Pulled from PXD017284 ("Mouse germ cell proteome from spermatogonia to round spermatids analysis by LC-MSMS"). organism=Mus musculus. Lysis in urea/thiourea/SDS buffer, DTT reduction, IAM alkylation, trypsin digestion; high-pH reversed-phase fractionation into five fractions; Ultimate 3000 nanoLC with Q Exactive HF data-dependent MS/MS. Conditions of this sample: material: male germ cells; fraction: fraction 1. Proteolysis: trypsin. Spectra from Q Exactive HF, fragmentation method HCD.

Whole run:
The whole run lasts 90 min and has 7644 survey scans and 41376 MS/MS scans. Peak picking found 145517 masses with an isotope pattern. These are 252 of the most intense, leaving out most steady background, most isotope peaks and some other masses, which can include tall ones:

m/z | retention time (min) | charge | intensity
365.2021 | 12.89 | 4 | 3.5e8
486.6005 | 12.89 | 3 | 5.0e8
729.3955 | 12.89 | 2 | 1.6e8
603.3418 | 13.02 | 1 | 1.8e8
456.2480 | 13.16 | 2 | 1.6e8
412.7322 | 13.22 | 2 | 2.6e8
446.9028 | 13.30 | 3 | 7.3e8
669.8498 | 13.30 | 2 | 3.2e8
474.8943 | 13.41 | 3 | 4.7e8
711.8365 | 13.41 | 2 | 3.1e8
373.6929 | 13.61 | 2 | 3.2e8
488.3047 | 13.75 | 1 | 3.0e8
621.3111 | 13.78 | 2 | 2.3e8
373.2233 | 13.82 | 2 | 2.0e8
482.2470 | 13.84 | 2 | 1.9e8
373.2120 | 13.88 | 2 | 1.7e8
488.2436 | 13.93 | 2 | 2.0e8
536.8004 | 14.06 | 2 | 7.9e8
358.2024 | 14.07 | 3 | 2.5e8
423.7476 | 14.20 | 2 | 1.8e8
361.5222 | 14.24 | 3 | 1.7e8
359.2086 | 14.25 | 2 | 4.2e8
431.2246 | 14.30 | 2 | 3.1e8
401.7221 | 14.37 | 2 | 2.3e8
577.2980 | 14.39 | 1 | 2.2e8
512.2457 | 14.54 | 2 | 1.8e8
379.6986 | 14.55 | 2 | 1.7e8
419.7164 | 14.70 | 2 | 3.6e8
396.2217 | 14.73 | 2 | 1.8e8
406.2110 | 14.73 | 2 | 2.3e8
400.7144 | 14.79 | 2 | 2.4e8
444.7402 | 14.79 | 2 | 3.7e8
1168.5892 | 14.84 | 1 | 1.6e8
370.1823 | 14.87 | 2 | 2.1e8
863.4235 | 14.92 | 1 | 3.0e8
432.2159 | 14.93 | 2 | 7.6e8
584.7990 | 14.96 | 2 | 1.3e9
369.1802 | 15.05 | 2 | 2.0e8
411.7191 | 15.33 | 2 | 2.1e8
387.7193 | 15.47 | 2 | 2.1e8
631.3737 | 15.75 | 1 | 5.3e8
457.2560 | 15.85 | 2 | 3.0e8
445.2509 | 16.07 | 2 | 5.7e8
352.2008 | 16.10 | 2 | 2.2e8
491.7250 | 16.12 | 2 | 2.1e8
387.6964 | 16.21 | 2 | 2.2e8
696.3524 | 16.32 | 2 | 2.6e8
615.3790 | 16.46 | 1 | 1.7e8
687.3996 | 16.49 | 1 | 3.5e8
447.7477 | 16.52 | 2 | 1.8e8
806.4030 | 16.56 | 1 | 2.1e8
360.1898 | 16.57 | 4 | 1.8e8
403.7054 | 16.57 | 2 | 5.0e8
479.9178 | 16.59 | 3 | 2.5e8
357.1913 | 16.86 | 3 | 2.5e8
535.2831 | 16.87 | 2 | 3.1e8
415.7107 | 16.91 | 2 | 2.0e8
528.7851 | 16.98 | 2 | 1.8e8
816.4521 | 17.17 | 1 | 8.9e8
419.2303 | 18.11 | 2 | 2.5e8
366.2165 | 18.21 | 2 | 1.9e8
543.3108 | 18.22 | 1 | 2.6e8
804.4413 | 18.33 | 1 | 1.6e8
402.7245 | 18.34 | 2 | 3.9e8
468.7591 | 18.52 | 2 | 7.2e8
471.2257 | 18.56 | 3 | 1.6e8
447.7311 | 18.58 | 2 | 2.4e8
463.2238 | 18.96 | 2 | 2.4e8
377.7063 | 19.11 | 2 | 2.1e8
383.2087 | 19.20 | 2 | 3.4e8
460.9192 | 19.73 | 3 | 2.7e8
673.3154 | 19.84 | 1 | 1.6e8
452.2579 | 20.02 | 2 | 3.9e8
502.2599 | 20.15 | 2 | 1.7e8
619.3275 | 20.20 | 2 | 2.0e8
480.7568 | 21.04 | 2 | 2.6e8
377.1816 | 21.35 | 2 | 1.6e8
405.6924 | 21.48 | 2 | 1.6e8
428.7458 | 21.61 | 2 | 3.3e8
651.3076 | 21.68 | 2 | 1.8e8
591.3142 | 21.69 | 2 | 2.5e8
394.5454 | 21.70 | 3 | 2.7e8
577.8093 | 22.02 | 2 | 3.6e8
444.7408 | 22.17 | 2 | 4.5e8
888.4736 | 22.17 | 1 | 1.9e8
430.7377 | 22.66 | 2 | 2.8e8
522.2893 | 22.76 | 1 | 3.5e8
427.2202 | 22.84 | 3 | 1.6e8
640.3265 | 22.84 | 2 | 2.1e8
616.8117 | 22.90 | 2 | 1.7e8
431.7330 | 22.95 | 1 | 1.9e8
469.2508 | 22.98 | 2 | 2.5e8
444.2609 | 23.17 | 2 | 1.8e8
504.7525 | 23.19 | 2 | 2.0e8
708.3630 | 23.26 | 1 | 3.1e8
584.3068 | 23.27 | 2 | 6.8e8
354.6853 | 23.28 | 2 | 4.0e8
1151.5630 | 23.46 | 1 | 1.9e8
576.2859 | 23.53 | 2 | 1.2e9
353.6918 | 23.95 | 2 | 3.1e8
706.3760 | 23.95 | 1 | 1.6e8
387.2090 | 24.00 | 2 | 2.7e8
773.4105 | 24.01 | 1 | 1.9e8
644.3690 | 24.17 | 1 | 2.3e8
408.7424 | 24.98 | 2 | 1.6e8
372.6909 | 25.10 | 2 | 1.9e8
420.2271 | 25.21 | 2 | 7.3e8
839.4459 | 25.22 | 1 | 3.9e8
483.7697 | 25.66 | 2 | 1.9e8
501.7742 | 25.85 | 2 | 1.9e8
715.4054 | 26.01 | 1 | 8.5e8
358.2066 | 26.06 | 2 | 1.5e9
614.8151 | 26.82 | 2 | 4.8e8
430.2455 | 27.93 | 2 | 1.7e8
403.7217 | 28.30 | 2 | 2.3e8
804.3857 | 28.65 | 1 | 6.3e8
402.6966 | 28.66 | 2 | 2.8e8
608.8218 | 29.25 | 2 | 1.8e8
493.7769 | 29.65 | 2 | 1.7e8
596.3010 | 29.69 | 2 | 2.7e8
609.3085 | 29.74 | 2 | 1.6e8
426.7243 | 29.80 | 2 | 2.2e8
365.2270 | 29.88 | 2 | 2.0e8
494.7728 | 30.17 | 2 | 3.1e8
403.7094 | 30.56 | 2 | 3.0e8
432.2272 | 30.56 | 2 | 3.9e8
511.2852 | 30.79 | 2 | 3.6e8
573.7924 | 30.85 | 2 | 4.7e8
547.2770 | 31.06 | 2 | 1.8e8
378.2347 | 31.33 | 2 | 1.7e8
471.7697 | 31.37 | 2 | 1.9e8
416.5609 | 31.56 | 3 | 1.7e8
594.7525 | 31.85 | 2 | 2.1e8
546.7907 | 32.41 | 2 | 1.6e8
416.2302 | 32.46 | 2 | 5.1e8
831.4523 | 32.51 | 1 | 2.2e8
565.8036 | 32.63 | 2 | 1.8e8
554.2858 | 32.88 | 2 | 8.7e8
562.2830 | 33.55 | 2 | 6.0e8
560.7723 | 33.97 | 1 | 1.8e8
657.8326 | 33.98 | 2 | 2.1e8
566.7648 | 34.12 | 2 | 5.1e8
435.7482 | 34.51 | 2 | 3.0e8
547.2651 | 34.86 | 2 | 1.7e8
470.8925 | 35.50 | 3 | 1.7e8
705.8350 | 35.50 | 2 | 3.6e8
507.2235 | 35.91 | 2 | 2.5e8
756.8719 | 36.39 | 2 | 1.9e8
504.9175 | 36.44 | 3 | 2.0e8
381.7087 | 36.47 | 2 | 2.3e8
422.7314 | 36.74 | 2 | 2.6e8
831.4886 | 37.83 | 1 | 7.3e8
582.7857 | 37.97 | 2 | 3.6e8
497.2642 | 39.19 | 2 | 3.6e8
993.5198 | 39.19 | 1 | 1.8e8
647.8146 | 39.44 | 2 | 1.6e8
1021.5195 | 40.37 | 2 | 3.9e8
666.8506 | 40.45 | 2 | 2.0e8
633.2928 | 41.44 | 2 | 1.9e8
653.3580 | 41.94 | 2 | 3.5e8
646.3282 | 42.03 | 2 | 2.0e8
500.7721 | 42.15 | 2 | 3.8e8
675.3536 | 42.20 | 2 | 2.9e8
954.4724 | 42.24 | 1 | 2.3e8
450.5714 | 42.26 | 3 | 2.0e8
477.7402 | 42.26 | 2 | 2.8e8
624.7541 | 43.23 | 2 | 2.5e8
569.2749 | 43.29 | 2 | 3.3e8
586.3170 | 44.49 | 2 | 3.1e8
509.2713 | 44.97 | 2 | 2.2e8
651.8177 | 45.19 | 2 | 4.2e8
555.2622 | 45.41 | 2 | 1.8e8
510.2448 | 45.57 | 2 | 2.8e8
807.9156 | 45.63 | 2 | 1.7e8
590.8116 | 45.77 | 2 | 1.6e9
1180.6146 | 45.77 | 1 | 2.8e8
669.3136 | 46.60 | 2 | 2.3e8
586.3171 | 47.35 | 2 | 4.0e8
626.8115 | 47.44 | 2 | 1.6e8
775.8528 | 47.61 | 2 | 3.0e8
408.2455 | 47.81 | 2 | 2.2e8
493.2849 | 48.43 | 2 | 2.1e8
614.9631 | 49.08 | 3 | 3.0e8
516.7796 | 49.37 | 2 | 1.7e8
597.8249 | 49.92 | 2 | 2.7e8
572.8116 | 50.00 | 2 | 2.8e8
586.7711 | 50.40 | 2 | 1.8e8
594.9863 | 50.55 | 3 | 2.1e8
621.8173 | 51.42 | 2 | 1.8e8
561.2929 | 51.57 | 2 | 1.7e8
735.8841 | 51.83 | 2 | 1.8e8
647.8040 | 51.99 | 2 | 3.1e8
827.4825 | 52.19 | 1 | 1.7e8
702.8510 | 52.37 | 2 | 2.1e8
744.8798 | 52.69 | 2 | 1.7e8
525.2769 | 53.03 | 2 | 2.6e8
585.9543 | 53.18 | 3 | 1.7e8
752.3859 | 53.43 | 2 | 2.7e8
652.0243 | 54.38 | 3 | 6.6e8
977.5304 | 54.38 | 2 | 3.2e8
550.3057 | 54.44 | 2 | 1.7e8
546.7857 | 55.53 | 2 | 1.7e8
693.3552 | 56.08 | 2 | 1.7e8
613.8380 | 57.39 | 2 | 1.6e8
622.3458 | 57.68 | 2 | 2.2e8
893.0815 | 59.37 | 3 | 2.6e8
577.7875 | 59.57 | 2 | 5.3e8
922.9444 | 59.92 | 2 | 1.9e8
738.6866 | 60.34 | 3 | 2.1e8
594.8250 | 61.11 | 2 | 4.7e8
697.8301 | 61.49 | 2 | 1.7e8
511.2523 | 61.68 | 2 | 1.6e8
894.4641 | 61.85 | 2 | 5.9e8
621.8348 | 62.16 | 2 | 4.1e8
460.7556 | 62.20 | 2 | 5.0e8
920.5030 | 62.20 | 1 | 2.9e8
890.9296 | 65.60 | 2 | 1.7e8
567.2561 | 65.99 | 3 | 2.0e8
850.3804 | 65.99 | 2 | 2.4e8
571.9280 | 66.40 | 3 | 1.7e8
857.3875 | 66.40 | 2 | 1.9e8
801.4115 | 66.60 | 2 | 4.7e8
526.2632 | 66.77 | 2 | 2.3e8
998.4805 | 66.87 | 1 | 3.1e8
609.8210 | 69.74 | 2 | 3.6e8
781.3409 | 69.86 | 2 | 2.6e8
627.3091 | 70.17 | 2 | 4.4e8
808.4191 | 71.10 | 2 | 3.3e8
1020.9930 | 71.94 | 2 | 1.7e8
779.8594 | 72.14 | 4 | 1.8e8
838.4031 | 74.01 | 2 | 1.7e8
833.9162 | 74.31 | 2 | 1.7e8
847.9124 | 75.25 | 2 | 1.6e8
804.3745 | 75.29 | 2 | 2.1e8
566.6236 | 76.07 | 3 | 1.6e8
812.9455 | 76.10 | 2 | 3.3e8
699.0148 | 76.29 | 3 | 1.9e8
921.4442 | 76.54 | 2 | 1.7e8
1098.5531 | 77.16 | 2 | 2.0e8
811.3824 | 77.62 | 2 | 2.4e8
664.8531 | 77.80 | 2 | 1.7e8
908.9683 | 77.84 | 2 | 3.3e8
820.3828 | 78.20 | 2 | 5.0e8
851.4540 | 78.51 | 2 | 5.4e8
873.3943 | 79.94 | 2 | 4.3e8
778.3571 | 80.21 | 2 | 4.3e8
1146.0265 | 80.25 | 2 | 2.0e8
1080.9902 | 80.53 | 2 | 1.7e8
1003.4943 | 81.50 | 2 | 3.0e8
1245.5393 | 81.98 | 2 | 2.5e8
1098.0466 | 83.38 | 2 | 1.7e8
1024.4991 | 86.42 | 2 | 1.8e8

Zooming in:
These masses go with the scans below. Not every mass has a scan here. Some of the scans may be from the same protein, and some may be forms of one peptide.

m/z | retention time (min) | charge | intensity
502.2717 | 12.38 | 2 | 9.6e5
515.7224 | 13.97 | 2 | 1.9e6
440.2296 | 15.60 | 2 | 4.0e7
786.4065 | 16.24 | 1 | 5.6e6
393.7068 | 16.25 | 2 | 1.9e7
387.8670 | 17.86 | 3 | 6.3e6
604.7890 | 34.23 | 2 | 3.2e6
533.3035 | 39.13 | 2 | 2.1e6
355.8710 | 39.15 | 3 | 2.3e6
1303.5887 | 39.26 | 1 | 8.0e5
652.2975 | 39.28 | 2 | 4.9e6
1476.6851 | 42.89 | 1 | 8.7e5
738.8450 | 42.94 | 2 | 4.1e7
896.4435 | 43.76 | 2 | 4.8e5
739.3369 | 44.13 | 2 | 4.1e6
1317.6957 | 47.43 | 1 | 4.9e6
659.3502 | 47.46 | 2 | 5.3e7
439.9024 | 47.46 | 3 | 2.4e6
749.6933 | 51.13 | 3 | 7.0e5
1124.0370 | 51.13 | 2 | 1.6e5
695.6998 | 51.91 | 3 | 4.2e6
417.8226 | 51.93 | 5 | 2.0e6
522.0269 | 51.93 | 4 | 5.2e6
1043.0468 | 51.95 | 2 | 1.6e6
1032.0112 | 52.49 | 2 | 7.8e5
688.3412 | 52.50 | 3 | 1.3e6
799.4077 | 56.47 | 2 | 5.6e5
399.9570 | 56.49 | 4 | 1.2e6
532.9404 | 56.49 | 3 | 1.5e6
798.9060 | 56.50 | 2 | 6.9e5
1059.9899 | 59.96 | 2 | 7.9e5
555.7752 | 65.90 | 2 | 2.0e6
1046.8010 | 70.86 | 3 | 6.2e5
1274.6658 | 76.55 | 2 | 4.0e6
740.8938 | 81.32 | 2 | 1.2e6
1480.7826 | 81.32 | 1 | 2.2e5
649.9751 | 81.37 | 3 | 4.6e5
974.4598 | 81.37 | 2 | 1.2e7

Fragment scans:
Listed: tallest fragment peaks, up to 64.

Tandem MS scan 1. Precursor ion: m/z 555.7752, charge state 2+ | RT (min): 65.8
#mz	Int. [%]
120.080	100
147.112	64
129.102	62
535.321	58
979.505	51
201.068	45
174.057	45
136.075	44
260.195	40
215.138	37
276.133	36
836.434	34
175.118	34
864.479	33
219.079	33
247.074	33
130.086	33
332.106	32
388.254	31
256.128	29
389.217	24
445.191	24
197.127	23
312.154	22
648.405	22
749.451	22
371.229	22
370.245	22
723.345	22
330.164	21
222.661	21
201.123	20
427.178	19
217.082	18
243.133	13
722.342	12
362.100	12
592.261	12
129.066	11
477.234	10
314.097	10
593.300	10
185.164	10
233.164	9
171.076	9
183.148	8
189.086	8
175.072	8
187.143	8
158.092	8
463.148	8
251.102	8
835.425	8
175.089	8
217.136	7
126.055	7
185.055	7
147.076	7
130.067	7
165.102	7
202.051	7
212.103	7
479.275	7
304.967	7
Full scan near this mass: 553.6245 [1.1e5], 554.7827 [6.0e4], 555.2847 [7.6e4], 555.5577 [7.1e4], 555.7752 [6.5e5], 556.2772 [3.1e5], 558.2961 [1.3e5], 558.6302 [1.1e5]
Interpretation: MDDTLFQLK
Probability correct: 0.99
Source protein: Charged multivesicular body protein 1a (Chmp1a, Q921W0)
Ions assigned: 120.080: immonium F; 147.112: y1; 129.102: y1-H2O; 535.321: y4; 979.505: y8; 260.195: y2; 864.479: y7; 219.079: a2; 247.074: b2; 130.086: y1-NH3; 332.106: internal DDT; 388.254: y3; 389.217: internal LFQ; 445.191: internal DDTL; 312.154: internal DTL-H2O; 648.405: y5; 749.451: y6; 371.229: y3-NH3; 370.245: y3-H2O; 330.164: internal DTL; 362.100: b3; 477.234: internal DTLF; 314.097: internal DDT-H2O; 463.148: b4

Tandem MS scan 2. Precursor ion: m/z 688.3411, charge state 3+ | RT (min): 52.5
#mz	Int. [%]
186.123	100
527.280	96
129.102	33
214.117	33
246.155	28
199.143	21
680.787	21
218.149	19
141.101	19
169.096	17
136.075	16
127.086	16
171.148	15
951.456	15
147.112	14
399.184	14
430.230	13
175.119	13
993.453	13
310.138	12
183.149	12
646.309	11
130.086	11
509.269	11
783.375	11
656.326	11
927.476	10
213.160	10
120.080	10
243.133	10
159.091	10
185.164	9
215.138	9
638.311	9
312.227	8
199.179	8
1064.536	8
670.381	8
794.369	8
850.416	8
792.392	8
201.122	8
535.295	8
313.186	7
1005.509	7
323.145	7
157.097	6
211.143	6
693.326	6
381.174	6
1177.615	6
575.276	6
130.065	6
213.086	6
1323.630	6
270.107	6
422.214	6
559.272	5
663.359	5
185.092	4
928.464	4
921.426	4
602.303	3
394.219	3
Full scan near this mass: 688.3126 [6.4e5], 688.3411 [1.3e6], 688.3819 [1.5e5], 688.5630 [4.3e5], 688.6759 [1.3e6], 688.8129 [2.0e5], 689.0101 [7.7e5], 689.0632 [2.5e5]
Interpretation: NVVGQHLQEMGTIEPPDAK
Probability correct: 0.99
Source protein: SUN domain-containing protein 1 (Sun1, Q9D666)
Ions assigned: 186.123: a2; 527.280: y5; 129.102: y1-H2O; 214.117: b2; 199.143: internal VV; 218.149: y2; 171.148: internal VV-CO; 147.112: y1; 430.230: y4; 310.138: internal PPD; 130.086: y1-NH3; 509.269: y5-H2O; 783.375: y14^2; 656.326: y6; 927.476: y9; 243.133: internal IE; 215.138: internal TI; 638.311: y6-H2O; 201.122: y2-NH3; 313.186: b3; 1005.509: b9; 323.145: internal GQH; 157.097: internal VG; 381.174: internal PPDA; 213.086: internal PD; 422.214: internal VGQH; 185.092: internal PD-CO

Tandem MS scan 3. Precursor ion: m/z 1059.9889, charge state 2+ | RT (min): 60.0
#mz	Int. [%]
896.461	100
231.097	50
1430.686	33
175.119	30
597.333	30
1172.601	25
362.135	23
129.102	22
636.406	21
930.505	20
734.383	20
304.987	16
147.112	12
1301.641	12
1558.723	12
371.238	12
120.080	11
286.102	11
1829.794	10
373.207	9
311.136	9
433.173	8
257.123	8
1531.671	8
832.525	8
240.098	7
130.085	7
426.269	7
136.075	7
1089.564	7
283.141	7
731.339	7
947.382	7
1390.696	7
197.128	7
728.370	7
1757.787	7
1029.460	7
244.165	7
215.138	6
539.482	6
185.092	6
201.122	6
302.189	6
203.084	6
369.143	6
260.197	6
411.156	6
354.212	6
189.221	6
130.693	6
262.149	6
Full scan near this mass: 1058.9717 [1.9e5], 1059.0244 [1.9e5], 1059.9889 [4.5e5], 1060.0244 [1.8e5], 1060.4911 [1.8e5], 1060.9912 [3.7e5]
Interpretation: TEMAQQEEIYPAMPEPVR
Probability correct: 0.99
Source protein: DNA topoisomerase 3-alpha (Top3a, O70157)
Ions assigned: 896.461: y8; 231.097: b2; 1430.686: y12; 175.119: y1; 597.333: y5; 1172.601: y10; 362.135: b3; 1301.641: y11; 1558.723: y13; 371.238: y3; 433.173: b4; 257.123: internal QQ; 136.075: immonium Y; 947.382: b8; 197.128: internal PV; 728.370: y6; 203.084: internal MA; 354.212: y3-NH3

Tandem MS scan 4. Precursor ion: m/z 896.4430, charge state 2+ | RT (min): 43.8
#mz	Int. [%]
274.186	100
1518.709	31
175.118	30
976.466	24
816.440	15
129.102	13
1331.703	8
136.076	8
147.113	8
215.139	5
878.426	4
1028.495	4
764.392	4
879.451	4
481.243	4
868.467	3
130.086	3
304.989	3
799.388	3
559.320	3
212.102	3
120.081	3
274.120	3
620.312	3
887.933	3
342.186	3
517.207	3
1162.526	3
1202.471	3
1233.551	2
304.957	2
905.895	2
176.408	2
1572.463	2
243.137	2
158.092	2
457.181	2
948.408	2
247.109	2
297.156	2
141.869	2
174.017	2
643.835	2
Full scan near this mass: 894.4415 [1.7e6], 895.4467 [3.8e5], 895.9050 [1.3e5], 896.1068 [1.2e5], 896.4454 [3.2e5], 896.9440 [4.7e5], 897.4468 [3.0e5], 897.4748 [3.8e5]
Interpretation: YTLETRPN(deam)QEGIDVR
Probability correct: 0.75
Source protein: Insulin-degrading enzyme (Ide, Q9JHR7), if the peptide is right
Ions assigned: 274.186: y2; 1518.709: b13; 175.118: y1; 976.466: b8; 136.076: immonium Y; 215.139: internal TL; 1028.495: y9; 764.392: b6; 799.388: y7-NH3; 559.320: y5; 887.933: prec-NH3^2; 1233.551: b10; 158.092: y1-NH3; 247.109: b2-H2O

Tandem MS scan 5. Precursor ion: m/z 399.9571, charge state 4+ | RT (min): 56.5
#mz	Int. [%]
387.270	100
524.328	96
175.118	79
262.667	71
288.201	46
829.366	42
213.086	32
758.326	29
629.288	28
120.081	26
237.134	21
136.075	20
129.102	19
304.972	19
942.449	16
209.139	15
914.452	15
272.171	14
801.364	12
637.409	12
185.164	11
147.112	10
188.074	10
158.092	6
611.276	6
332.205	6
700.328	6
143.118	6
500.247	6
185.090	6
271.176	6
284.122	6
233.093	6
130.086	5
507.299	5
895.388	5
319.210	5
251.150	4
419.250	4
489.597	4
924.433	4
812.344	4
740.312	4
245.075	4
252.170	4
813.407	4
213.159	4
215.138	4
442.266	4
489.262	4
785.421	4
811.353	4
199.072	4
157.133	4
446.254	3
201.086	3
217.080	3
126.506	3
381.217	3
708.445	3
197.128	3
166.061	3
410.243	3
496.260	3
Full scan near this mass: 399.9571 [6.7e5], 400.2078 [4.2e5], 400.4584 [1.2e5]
Interpretation: MEDRLDEAIHVLR
Probability correct: 0.99
Source protein: Transcription factor E2-alpha (Tcf3, P15806)
Ions assigned: 387.270: y3; 524.328: y4; 175.118: y1; 262.667: y4^2; 288.201: y2; 237.134: internal HV; 209.139: internal HV-CO; 637.409: y5; 185.164: internal VL-CO; 158.092: y1-NH3; 500.247: internal DRLD; 271.176: y2-NH3; 233.093: a2; 507.299: y4-NH3; 319.210: y5^2; 251.150: internal IH; 419.250: y7^2; 489.597: y12^3 isotope; 245.075: internal ED; 213.159: internal VL; 489.262: y12^3; 201.086: internal EA; 217.080: internal ED-CO; 708.445: y6; 410.243: y7-H2O^2

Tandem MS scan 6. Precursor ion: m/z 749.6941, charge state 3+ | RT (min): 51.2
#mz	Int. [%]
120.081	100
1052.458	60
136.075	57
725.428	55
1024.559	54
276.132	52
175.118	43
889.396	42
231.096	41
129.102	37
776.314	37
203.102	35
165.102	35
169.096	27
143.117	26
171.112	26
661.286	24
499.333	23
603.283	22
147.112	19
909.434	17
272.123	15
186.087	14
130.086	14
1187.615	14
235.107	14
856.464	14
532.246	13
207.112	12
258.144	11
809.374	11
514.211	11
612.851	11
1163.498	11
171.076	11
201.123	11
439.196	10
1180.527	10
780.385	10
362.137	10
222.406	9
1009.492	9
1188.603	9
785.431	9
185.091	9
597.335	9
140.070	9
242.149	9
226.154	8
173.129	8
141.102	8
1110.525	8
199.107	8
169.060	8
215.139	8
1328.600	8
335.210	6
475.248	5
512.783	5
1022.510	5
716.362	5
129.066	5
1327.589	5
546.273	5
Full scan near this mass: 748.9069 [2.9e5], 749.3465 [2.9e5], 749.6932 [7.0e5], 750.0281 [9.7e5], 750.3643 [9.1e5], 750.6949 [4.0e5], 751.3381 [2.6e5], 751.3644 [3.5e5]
Against scan 3, the neutral mass is about 128.10 Da heavier. The peaks in common include scan 3's b2 and b3. Shifted by that mass: scan 3's y3 to 499.333 (y4 here), y5 to 725.428 (y6 here), y6 to 856.464 (y7 here), y8 to 1024.559 (y9 here).
Interpretation: TEMAQQEEIYPAMPEPVRK
Probability correct: 0.90
Source protein: DNA topoisomerase 3-alpha (Top3a, O70157)
Ions assigned: 136.075: immonium Y; 725.428: y6; 1024.559: y9; 231.096: b2; 129.102: y1-H2O; 203.102: a2; 499.333: y4; 147.112: y1; 130.086: y1-NH3; 1187.615: y10; 856.464: y7; 362.137: b3; 512.783: y9^2
Likely also present: STTSTIESFAAQEK [z=2] - 475.248: y4; 780.385: y7; 909.434: y8; 1022.510: y9

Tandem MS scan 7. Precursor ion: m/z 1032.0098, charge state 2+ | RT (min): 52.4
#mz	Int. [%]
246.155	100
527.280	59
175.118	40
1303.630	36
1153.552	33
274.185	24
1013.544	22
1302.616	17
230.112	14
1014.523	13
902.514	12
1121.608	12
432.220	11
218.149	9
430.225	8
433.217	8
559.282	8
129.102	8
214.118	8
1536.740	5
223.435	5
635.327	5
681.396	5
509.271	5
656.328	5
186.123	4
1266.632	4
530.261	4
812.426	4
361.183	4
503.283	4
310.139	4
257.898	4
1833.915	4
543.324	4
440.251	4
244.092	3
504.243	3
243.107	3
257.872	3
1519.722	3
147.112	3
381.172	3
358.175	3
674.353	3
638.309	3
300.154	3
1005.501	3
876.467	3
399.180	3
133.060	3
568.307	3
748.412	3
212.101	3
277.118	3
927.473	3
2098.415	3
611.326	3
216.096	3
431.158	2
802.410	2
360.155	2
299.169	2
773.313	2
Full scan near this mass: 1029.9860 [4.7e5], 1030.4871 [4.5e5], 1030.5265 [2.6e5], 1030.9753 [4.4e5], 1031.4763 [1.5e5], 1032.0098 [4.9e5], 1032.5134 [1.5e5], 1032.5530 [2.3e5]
The same neutral mass as scan 2, at another charge and at about the same time. Shared peaks include scan 2's b2, b9, y1, y2, y4, y5, y6 and y9.
Interpretation: NVVGQHLQEMGTIEPPDAK
Probability correct: 0.99
Source protein: SUN domain-containing protein 1 (Sun1, Q9D666)
Ions assigned: 527.280: y5; 218.149: y2; 430.225: y4; 129.102: y1-H2O; 214.118: b2; 1536.740: b14; 635.327: b6; 509.271: y5-H2O; 656.328: y6; 186.123: a2; 310.139: internal PPD; 1519.722: b14-NH3; 147.112: y1; 381.172: internal PPDA; 638.309: y6-H2O; 1005.501: b9; 876.467: b8; 748.412: b7; 927.473: y9

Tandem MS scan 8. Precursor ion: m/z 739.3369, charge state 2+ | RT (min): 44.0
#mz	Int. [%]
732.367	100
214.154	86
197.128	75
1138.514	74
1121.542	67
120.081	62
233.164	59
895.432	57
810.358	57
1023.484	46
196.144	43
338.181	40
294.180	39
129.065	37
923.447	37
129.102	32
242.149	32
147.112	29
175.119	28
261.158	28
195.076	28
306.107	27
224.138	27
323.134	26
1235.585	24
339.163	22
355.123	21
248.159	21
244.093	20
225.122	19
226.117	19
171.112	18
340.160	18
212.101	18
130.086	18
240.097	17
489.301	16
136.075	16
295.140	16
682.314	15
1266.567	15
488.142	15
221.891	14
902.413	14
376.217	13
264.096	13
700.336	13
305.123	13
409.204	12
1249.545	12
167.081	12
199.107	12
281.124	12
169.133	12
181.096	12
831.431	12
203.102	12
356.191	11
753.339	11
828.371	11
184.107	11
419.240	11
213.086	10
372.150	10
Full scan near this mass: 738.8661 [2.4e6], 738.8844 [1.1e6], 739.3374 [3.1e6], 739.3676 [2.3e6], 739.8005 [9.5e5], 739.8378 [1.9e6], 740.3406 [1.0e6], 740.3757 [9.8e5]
Interpretation: NPQN(deam)QYPSELMR
Probability correct: 0.99
Source protein: DNA replication licensing factor MCM7 (Mcm7, Q61881)
Ions assigned: 732.367: y6; 1138.514: y9; 895.432: y7; 1023.484: y8; 175.119: y1; 195.076: b2-NH3; 323.134: b3-NH3; 340.160: b3; 212.101: b2; 136.075: immonium Y; 682.314: y11^2; 1266.567: y10; 1249.545: y10-NH3; 184.107: a2; 419.240: y3; 372.150: internal QN(deam)Q

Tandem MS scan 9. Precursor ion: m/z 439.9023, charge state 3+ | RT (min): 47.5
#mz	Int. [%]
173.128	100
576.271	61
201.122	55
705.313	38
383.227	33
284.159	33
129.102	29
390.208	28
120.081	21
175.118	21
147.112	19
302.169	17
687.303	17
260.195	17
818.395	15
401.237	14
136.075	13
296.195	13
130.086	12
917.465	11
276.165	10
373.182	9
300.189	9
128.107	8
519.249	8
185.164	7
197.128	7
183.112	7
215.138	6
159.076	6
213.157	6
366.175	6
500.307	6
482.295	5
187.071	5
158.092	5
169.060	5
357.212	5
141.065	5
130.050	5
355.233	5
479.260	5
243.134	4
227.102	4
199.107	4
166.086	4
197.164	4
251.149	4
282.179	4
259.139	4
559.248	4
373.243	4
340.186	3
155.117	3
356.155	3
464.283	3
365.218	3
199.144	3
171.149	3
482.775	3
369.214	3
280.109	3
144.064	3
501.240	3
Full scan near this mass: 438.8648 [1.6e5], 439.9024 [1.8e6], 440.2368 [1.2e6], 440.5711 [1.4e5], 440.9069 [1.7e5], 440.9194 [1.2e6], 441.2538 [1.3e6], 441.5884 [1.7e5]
Interpretation: SITVVLEGENTR
Probability correct: 0.99
Source protein: DNA replication licensing factor MCM7 (Mcm7, Q61881)
Ions assigned: 173.128: a2; 576.271: y5; 201.122: b2; 705.313: y6; 383.227: b4-H2O; 284.159: b3-H2O; 390.208: y3; 175.118: y1; 302.169: b3; 687.303: y6-H2O; 818.395: y7; 401.237: b4; 917.465: y8; 276.165: y2; 373.182: y3-NH3; 300.189: internal TVV; 519.249: y4; 185.164: internal VL-CO; 197.128: internal IT-H2O; 183.112: b2-H2O; 215.138: internal IT; 159.076: internal EG-CO; 213.157: internal VL; 500.307: b5; 482.295: b5-H2O; 187.071: internal EG; 158.092: y1-NH3; 169.060: internal EG-H2O; 243.134: internal LE; 282.179: internal TVV-H2O; 259.139: y2-NH3; 559.248: y5-NH3; 373.243: a4; 199.144: internal VV; 171.149: internal VV-CO; 501.240: y4-H2O

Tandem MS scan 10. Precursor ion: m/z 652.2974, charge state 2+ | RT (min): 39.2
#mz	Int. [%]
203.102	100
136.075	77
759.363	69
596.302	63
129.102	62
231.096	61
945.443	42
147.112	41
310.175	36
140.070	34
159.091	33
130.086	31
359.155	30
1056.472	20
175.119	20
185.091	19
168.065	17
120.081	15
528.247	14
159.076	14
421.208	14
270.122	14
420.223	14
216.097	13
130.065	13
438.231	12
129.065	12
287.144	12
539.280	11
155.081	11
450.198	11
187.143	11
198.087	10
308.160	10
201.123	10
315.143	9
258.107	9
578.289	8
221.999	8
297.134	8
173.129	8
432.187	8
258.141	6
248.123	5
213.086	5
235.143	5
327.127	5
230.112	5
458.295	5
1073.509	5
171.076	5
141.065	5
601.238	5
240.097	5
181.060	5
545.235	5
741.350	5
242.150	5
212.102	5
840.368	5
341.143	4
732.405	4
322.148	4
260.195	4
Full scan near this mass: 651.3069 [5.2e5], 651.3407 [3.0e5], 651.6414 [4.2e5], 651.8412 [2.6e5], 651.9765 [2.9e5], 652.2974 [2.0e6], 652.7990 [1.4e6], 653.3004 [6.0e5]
Interpretation: TEQWYGTQYK
Probability correct: 0.99
Source protein: Insulin-degrading enzyme (Ide, Q9JHR7)
Ions assigned: 203.102: a2; 136.075: immonium Y; 759.363: y6; 596.302: y5; 129.102: y1-H2O; 231.096: b2; 945.443: y7; 147.112: y1; 310.175: y2; 159.091: immonium W; 130.086: y1-NH3; 359.155: b3; 1056.472: y8-NH3; 528.247: y8-H2O^2; 159.076: internal GT; 421.208: y3-NH3; 420.223: y3-H2O; 438.231: y3; 539.280: y4; 450.198: internal YGTQ; 315.143: internal QW; 258.107: internal EQ; 578.289: y5-H2O; 213.086: b2-H2O; 230.112: internal TQ; 1073.509: y8; 141.065: internal GT-H2O; 240.097: internal EQ-H2O; 545.235: b4; 741.350: y6-H2O; 212.102: internal TQ-H2O; 341.143: b3-H2O

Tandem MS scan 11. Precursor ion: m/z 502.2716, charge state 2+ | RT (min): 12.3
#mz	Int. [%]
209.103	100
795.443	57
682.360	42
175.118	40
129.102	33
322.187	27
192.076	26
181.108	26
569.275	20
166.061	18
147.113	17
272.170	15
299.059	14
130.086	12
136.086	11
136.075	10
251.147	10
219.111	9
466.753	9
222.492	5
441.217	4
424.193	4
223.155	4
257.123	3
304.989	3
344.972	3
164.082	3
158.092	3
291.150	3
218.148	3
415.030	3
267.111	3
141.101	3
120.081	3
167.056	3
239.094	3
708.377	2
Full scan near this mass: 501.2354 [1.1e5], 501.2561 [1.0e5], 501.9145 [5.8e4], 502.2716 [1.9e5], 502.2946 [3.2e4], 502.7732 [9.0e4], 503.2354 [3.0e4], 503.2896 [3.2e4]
Interpretation: AHLIQHER
Probability correct: 0.99
Source protein: Zinc finger protein 655 (Znf655, Q9CZP3)
Ions assigned: 209.103: b2; 795.443: y6; 682.360: y5; 175.118: y1; 322.187: b3; 181.108: a2; 569.275: y4; 251.147: internal HL; 466.753: y7^2; 441.217: y3; 424.193: y3-NH3; 223.155: internal HL-CO; 158.092: y1-NH3

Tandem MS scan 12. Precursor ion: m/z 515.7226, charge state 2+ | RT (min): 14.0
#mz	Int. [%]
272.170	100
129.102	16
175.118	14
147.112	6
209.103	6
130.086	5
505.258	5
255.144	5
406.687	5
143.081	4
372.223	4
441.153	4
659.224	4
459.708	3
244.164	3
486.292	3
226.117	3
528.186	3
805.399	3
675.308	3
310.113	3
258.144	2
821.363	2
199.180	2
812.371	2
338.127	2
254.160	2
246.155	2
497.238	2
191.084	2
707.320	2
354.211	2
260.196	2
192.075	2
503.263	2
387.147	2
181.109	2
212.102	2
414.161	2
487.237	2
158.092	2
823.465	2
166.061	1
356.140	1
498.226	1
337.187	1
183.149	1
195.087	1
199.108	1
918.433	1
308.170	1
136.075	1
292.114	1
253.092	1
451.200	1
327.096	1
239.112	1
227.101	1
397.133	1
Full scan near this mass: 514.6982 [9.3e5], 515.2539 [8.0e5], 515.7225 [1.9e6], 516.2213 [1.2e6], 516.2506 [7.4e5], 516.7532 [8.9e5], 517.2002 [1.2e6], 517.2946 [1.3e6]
Interpretation: SMHGDMPQK
Probability correct: 0.99
Source protein: Eukaryotic initiation factor 4A-III (Eif4a3, Q91VC3)
Ions assigned: 129.102: y1-H2O; 147.112: y1; 130.086: y1-NH3; 406.687: y7^2; 372.223: y3; 659.224: b6; 528.186: b5; 675.308: y6; 258.144: y2-NH3; 812.371: y7; 338.127: b3-H2O; 191.084: a2; 354.211: y3-H2O; 503.263: y4; 356.140: b3

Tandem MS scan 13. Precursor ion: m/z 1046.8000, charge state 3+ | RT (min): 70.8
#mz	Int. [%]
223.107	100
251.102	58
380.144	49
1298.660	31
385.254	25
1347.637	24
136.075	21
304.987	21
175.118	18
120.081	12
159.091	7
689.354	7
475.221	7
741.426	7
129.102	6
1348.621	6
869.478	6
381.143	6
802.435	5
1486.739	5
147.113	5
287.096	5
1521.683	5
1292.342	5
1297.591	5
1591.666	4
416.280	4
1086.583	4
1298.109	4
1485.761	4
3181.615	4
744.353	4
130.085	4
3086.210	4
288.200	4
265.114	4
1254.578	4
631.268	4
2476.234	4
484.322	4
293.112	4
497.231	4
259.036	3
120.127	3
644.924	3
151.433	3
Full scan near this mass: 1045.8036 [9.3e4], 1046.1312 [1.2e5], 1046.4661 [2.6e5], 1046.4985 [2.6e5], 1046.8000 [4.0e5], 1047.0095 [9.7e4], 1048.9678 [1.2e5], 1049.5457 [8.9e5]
Interpretation: SYEYN(deam)NYEESFSHSSDLTLQQEVPIR picked at isotope +2
Probability correct: 0.50
Close rivals: SYEYNN(deam)YEESFSHSSDLTLQQEVPIR picked at isotope +2, 0.40
Source protein: Zinc finger protein 655 (Znf655, Q9CZP3)
Ions assigned (top candidate): 223.107: a2; 251.102: b2; 380.144: b3; 385.254: y3; 136.075: immonium Y; 175.118: y1; 120.081: immonium F; 741.426: y6; 869.478: y7; 1297.591: y22^2; 288.200: y2; 484.322: y4; 293.112: internal YE

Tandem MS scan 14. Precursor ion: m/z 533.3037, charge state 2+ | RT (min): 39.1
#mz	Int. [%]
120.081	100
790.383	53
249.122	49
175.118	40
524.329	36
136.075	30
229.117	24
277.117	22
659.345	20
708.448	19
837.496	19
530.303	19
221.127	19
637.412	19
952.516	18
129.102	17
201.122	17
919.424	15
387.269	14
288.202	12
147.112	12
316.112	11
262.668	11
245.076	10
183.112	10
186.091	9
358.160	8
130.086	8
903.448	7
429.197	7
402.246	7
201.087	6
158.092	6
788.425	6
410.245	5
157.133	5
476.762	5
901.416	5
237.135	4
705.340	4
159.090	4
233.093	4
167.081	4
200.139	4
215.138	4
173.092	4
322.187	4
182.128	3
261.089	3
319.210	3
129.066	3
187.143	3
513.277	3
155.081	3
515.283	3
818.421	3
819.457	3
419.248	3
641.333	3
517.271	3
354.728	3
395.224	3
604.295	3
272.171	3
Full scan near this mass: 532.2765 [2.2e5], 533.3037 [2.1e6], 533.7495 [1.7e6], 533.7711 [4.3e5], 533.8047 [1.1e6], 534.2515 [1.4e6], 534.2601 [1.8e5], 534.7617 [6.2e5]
Against scan 5, this peptide measures about 531.21 Da lighter. The peaks in common include that scan's y2, y3, y4, y4^2, y5, y5^2, y6 and y7^2.
Interpretation: LDEAIHVLR
Probability correct: 0.99
Source protein: Transcription factor E2-alpha (Tcf3, P15806)
Ions assigned: 175.118: y1; 524.329: y4; 229.117: b2; 708.448: y6; 837.496: y7; 637.412: y5; 952.516: y8; 201.122: a2; 387.269: y3; 288.202: y2; 316.112: internal DEA; 262.668: y4^2; 358.160: b3; 429.197: b4; 158.092: y1-NH3; 410.245: y7-H2O^2; 476.762: y8^2; 322.187: internal AIH; 319.210: y5^2; 419.248: y7^2; 354.728: y6^2
Likely also present: FEMEQNLR [z=2] - 277.117: b2; 402.246: y3; 530.303: y4; 659.345: y5; 790.383: y6; 919.424: y7

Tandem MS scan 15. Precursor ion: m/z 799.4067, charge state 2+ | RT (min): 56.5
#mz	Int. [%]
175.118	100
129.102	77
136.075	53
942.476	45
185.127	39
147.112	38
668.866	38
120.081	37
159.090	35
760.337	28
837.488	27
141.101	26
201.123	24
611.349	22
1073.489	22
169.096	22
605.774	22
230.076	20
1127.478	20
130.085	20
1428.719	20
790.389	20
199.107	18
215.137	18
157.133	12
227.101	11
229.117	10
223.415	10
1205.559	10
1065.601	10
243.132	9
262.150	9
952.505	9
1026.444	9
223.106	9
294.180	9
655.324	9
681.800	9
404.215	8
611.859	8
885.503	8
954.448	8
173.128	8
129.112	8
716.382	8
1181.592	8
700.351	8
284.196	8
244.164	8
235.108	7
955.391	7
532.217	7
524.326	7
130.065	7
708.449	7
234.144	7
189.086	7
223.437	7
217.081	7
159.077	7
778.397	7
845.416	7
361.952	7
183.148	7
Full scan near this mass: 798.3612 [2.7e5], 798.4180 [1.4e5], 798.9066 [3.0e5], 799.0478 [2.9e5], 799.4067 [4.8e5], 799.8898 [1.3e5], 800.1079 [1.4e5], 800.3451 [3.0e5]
Interpretation: MEDRLDEAIHVLR picked at isotope +1
Probability correct: 0.99
Source protein: Transcription factor E2-alpha (Tcf3, P15806)
Ions assigned: 175.118: y1; 668.866: y11^2; 837.488: y7; 611.349: y10^2; 1073.489: b9; 605.774: b10^2; 790.389: prec-NH3^2; 1065.601: y9; 952.505: y8; 129.112: immonium R; 532.217: b4; 524.326: y4; 708.449: y6

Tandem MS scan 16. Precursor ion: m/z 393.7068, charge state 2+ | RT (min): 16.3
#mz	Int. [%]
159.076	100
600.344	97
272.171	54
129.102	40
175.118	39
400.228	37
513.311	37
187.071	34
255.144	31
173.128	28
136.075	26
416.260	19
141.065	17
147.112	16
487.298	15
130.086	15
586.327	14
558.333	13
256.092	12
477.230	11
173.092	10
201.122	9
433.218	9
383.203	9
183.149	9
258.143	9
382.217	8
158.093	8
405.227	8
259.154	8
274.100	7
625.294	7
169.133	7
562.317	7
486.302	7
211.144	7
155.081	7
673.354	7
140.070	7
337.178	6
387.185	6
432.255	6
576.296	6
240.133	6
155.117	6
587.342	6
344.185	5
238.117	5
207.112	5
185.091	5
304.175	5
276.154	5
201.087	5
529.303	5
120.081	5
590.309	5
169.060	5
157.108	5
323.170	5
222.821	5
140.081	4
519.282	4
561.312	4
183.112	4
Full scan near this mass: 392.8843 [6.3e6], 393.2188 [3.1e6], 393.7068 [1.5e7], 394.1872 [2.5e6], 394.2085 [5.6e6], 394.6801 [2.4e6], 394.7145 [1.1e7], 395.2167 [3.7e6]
Interpretation: DASLQPR
Probability correct: 0.99
Source protein: E3 ubiquitin-protein ligase RNF114 (Rnf114, Q9ET26)
Ions assigned: 159.076: a2; 600.344: y5; 272.171: y2; 175.118: y1; 400.228: y3; 513.311: y4; 187.071: b2; 255.144: y2-NH3; 173.128: internal SL-CO; 256.092: b3-H2O; 201.122: internal SL; 383.203: y3-NH3; 382.217: y3-H2O; 158.093: y1-NH3; 274.100: b3; 387.185: b4; 169.060: b2-H2O; 157.108: y1-H2O; 183.112: internal SL-H2O

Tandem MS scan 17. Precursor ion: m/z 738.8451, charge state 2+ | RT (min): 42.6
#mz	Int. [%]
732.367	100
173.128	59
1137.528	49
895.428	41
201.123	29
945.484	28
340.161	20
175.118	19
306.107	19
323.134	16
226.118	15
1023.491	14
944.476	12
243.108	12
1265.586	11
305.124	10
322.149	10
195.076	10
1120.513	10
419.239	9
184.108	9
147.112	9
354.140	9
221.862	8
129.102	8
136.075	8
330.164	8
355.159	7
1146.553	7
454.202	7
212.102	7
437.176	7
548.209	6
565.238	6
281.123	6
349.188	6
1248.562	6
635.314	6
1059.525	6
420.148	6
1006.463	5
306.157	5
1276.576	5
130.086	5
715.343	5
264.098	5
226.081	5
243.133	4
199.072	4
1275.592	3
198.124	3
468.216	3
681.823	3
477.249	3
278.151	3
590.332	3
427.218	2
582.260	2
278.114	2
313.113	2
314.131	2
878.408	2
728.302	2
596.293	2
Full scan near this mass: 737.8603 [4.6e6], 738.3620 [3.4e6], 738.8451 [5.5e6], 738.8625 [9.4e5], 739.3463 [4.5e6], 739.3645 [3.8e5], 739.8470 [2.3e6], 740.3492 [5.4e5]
Compared with scan 8, this peptide measures about 0.98 Da lighter. The peaks in common include that scan's b2, b3, y1, y3, y6, y7 and y8. Moved by the same mass, divided by the ion's charge: that scan's y9 to 1137.528, y10 to 1265.586, y11^2 to 681.823.
Interpretation: NPQNQYPSELMR
Probability correct: 0.99
Source protein: DNA replication licensing factor MCM7 (Mcm7, Q61881)
Ions assigned: 732.367: y6; 1137.528: y9; 895.428: y7; 340.161: b3; 175.118: y1; 323.134: b3-NH3; 226.118: internal PQ; 1023.491: y8; 243.108: internal QN; 1265.586: y10; 322.149: b3-H2O; 195.076: b2-NH3; 1120.513: y9-NH3; 419.239: y3; 184.108: a2; 136.075: immonium Y; 454.202: b4; 212.102: b2; 437.176: b4-NH3; 565.238: b5-NH3; 1248.562: y10-NH3; 635.314: y5; 1006.463: y8-NH3; 306.157: y2; 715.343: y6-NH3; 243.133: internal EL; 198.124: internal PQ-CO; 468.216: internal PQNQ; 681.823: y11^2; 427.218: internal PSEL; 582.260: b5; 314.131: internal PSE; 878.408: y7-NH3; 728.302: b6-NH3
Likely also present: SLESNPEQLQAMK [z=2] - 147.112: y1; 201.123: b2; 278.151: y2; 330.164: b3; 349.188: y3; 477.249: y4; 590.332: y5; 944.476: y8

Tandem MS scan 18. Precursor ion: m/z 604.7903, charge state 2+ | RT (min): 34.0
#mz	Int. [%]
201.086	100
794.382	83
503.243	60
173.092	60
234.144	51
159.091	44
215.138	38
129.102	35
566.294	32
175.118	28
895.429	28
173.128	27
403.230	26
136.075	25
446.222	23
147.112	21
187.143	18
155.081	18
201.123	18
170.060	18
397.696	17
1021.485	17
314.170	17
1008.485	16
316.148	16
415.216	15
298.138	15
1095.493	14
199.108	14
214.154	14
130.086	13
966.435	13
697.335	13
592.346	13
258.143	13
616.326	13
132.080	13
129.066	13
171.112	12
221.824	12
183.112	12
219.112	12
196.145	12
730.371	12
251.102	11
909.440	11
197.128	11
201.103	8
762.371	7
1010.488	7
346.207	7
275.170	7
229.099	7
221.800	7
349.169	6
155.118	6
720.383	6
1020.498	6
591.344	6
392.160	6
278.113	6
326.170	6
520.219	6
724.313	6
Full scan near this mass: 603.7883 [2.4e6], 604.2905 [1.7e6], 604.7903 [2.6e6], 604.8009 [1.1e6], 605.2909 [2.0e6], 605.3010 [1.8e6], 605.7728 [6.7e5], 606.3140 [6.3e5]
Interpretation: LSDYNIGPN(deam)SK
Probability correct: 0.99
Source protein: Ubiquitin-like protein 4A (Ubl4a, P21126)
Ions assigned: 503.243: y5; 234.144: y2; 129.102: y1-H2O; 173.128: a2; 136.075: immonium Y; 446.222: y4; 147.112: y1; 201.123: b2; 316.148: b3; 298.138: b3-H2O; 1095.493: y10; 130.086: y1-NH3; 616.326: y6; 183.112: b2-H2O; 730.371: y7; 349.169: y3

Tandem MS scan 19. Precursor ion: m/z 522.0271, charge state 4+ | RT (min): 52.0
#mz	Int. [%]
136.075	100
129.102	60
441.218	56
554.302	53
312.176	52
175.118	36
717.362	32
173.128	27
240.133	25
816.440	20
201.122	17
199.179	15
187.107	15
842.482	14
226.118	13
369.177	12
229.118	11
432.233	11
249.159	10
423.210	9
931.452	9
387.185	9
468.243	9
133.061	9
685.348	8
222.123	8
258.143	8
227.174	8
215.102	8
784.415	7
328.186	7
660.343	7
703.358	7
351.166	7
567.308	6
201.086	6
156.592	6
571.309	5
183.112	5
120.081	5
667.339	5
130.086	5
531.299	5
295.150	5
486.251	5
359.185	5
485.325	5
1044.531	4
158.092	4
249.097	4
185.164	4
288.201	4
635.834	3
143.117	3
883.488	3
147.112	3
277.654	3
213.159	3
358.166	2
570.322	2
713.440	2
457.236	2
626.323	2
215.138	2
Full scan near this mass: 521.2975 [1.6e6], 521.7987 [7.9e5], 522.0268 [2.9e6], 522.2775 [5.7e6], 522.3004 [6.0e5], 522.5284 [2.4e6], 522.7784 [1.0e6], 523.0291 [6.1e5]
Interpretation: EKEVVNKDVLDVYIEHR
Probability correct: 0.99
Source protein: DNA replication licensing factor MCM7 (Mcm7, Q61881)
Ions assigned: 136.075: immonium Y; 441.218: y3; 554.302: y4; 312.176: y2; 175.118: y1; 717.362: y5; 240.133: b2-H2O; 816.440: y6; 201.122: internal EV-CO; 187.107: internal DV-CO; 369.177: b3-H2O; 229.118: internal EV; 423.210: y3-H2O; 931.452: y7; 387.185: b3; 468.243: b4-H2O; 685.348: y11-NH3^2; 258.143: b2; 215.102: internal DV; 328.186: internal EVV; 567.308: b5-H2O; 156.592: y2^2; 295.150: y2-NH3; 486.251: b4; 359.185: y5^2; 1044.531: y8; 158.092: y1-NH3; 185.164: internal VL-CO; 277.654: y4^2; 213.159: internal VL; 457.236: internal VNKD; 626.323: b11-H2O^2

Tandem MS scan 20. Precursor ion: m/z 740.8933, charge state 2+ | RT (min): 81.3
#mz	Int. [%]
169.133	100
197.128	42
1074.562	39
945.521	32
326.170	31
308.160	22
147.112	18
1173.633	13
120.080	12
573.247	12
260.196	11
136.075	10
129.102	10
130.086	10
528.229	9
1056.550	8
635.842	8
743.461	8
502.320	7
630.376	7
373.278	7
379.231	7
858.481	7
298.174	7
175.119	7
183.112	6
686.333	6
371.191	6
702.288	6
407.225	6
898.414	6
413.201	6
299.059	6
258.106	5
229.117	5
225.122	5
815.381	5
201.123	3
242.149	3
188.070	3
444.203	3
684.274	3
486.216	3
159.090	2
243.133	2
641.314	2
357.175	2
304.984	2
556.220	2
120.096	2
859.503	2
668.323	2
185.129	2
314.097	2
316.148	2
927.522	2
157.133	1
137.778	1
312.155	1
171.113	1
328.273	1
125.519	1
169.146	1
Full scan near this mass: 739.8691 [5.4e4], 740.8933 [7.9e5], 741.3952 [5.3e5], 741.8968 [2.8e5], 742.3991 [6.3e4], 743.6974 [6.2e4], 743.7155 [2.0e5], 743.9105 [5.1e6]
Interpretation: (pyro)-QVPVESDLQEIIK
Probability correct: 0.99
Source protein: Serine/threonine-protein kinase 4 (Stk4, Q9JI11) (or a close relative)
Ions assigned: 1074.562: y9; 945.521: y8; 326.170: internal PVE; 308.160: b3; 147.112: y1; 1173.633: y10; 260.196: y2; 129.102: y1-H2O; 130.086: y1-NH3; 528.229: internal PVESD; 1056.550: y9-H2O; 635.842: y11^2; 743.461: y6; 502.320: y4; 630.376: y5; 373.278: y3; 379.231: a4; 858.481: y7; 183.112: a2; 371.191: internal LQE; 407.225: b4; 413.201: internal PVES; 444.203: internal SDLQ; 486.216: internal DLQE; 641.314: internal PVESDL; 357.175: internal DLQ; 316.148: internal VES; 927.522: y8-H2O

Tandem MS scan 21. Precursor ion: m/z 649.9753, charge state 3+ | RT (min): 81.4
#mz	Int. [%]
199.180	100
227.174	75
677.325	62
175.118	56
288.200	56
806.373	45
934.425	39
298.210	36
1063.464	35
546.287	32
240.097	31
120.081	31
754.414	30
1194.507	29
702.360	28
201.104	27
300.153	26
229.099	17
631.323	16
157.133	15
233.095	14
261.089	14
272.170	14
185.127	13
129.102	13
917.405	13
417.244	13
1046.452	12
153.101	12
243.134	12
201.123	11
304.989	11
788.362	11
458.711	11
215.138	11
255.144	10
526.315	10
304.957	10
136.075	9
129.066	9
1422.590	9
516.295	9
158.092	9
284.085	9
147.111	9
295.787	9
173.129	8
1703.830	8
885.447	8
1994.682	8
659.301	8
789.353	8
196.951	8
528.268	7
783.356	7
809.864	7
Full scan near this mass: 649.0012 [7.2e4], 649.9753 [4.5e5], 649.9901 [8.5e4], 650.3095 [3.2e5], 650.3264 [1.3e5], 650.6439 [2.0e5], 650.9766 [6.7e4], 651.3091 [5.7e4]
Interpretation: LLALDPMMEQEMEEIR
Probability correct: 0.99
Source protein: Serine/threonine-protein kinase 4 (Stk4, Q9JI11)
Ions assigned: 199.180: a2; 227.174: b2; 677.325: y5; 175.118: y1; 288.200: y2; 806.373: y6; 934.425: y7; 298.210: b3; 1063.464: y8; 546.287: y4; 754.414: b7; 1194.507: y9; 201.104: internal PM-CO; 300.153: internal ALD; 229.099: internal PM; 157.133: internal LA-CO; 233.095: internal ME-CO; 261.089: internal ME; 185.127: internal LA; 917.405: y7-NH3; 417.244: y3; 1046.452: y8-NH3; 243.134: internal EI; 788.362: y6-H2O; 458.711: y7-H2O^2; 215.138: internal EI-CO; 526.315: b5; 1422.590: y11; 158.092: y1-NH3; 885.447: b8; 789.353: y6-NH3; 528.268: y4-H2O

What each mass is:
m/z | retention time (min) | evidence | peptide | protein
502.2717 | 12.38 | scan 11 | AHLIQHER | Znf655
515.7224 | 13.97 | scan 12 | SMHGDMPQK | Eif4a3
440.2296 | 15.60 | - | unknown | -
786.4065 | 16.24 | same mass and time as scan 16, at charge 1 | DASLQPR | Rnf114
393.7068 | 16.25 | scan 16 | DASLQPR | Rnf114
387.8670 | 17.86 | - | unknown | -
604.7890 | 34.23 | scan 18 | LSDYNIGPN(deam)SK | Ubl4a
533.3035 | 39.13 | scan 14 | LDEAIHVLR | Tcf3
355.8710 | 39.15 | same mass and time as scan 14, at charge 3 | LDEAIHVLR | Tcf3
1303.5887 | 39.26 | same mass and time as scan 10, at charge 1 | TEQWYGTQYK | Ide
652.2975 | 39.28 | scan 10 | TEQWYGTQYK | Ide
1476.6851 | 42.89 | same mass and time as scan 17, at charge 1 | NPQNQYPSELMR | Mcm7
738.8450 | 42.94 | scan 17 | NPQNQYPSELMR | Mcm7
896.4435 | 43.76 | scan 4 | YTLETRPN(deam)QEGIDVR (uncertain) | Ide, if the peptide is right
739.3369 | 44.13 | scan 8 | NPQN(deam)QYPSELMR | Mcm7
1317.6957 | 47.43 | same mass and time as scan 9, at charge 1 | SITVVLEGENTR | Mcm7
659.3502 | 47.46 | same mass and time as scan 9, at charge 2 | SITVVLEGENTR | Mcm7
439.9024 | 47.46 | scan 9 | SITVVLEGENTR | Mcm7
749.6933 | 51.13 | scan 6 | TEMAQQEEIYPAMPEPVRK | Top3a
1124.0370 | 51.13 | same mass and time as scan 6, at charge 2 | TEMAQQEEIYPAMPEPVRK | Top3a
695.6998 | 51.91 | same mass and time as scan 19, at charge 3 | EKEVVNKDVLDVYIEHR | Mcm7
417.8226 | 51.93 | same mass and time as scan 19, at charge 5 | EKEVVNKDVLDVYIEHR | Mcm7
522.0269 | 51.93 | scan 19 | EKEVVNKDVLDVYIEHR | Mcm7
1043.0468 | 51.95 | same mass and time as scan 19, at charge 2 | EKEVVNKDVLDVYIEHR | Mcm7
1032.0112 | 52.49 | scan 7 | NVVGQHLQEMGTIEPPDAK | Sun1
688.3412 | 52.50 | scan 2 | NVVGQHLQEMGTIEPPDAK | Sun1
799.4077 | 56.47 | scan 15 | MEDRLDEAIHVLR picked at isotope +1 | Tcf3
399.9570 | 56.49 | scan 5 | MEDRLDEAIHVLR | Tcf3
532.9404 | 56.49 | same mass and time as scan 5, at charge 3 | MEDRLDEAIHVLR | Tcf3
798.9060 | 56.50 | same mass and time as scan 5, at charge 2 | MEDRLDEAIHVLR | Tcf3
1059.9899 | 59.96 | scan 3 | TEMAQQEEIYPAMPEPVR | Top3a
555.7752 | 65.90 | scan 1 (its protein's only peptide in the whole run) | MDDTLFQLK | Chmp1a (rests on one peptide)
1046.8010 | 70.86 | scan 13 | SYEYN(deam)NYEESFSHSSDLTLQQEVPIR picked at isotope +2 (uncertain) | Znf655
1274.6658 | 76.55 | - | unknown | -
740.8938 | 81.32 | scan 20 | (pyro)-QVPVESDLQEIIK | Stk4 (or a close relative)
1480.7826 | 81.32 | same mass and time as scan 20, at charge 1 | (pyro)-QVPVESDLQEIIK | Stk4 (or a close relative)
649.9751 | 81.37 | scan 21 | LLALDPMMEQEMEEIR | Stk4
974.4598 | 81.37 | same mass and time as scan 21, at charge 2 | LLALDPMMEQEMEEIR | Stk4

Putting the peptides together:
- Scans 3 and 6: 2 peptides of DNA topoisomerase 3-alpha (Top3a, O70157). These scans cover residues 639-657 of its 1003 residues.
- Scans 5, 14 and 15: 2 peptides of Transcription factor E2-alpha (Tcf3, P15806). These scans cover residues 390-402 of its 651 residues.
- Scans 8, 9, 17 and 19: 3 peptides of DNA replication licensing factor MCM7 (Mcm7, Q61881). These scans cover residues 90-106, 121-132 and 252-263 of its 719 residues.
- Scans 11 and 13: 2 peptides of Zinc finger protein 655 (Znf655, Q9CZP3). These scans cover residues 466-491 and 508-515 of its 541 residues.
- Scans 20 and 21: 2 peptides of Serine/threonine-protein kinase 4 (Stk4, Q9JI11). These scans cover residues 60-72 and 448-463 of its 487 residues. 1 of the peptides could also come from a close relative.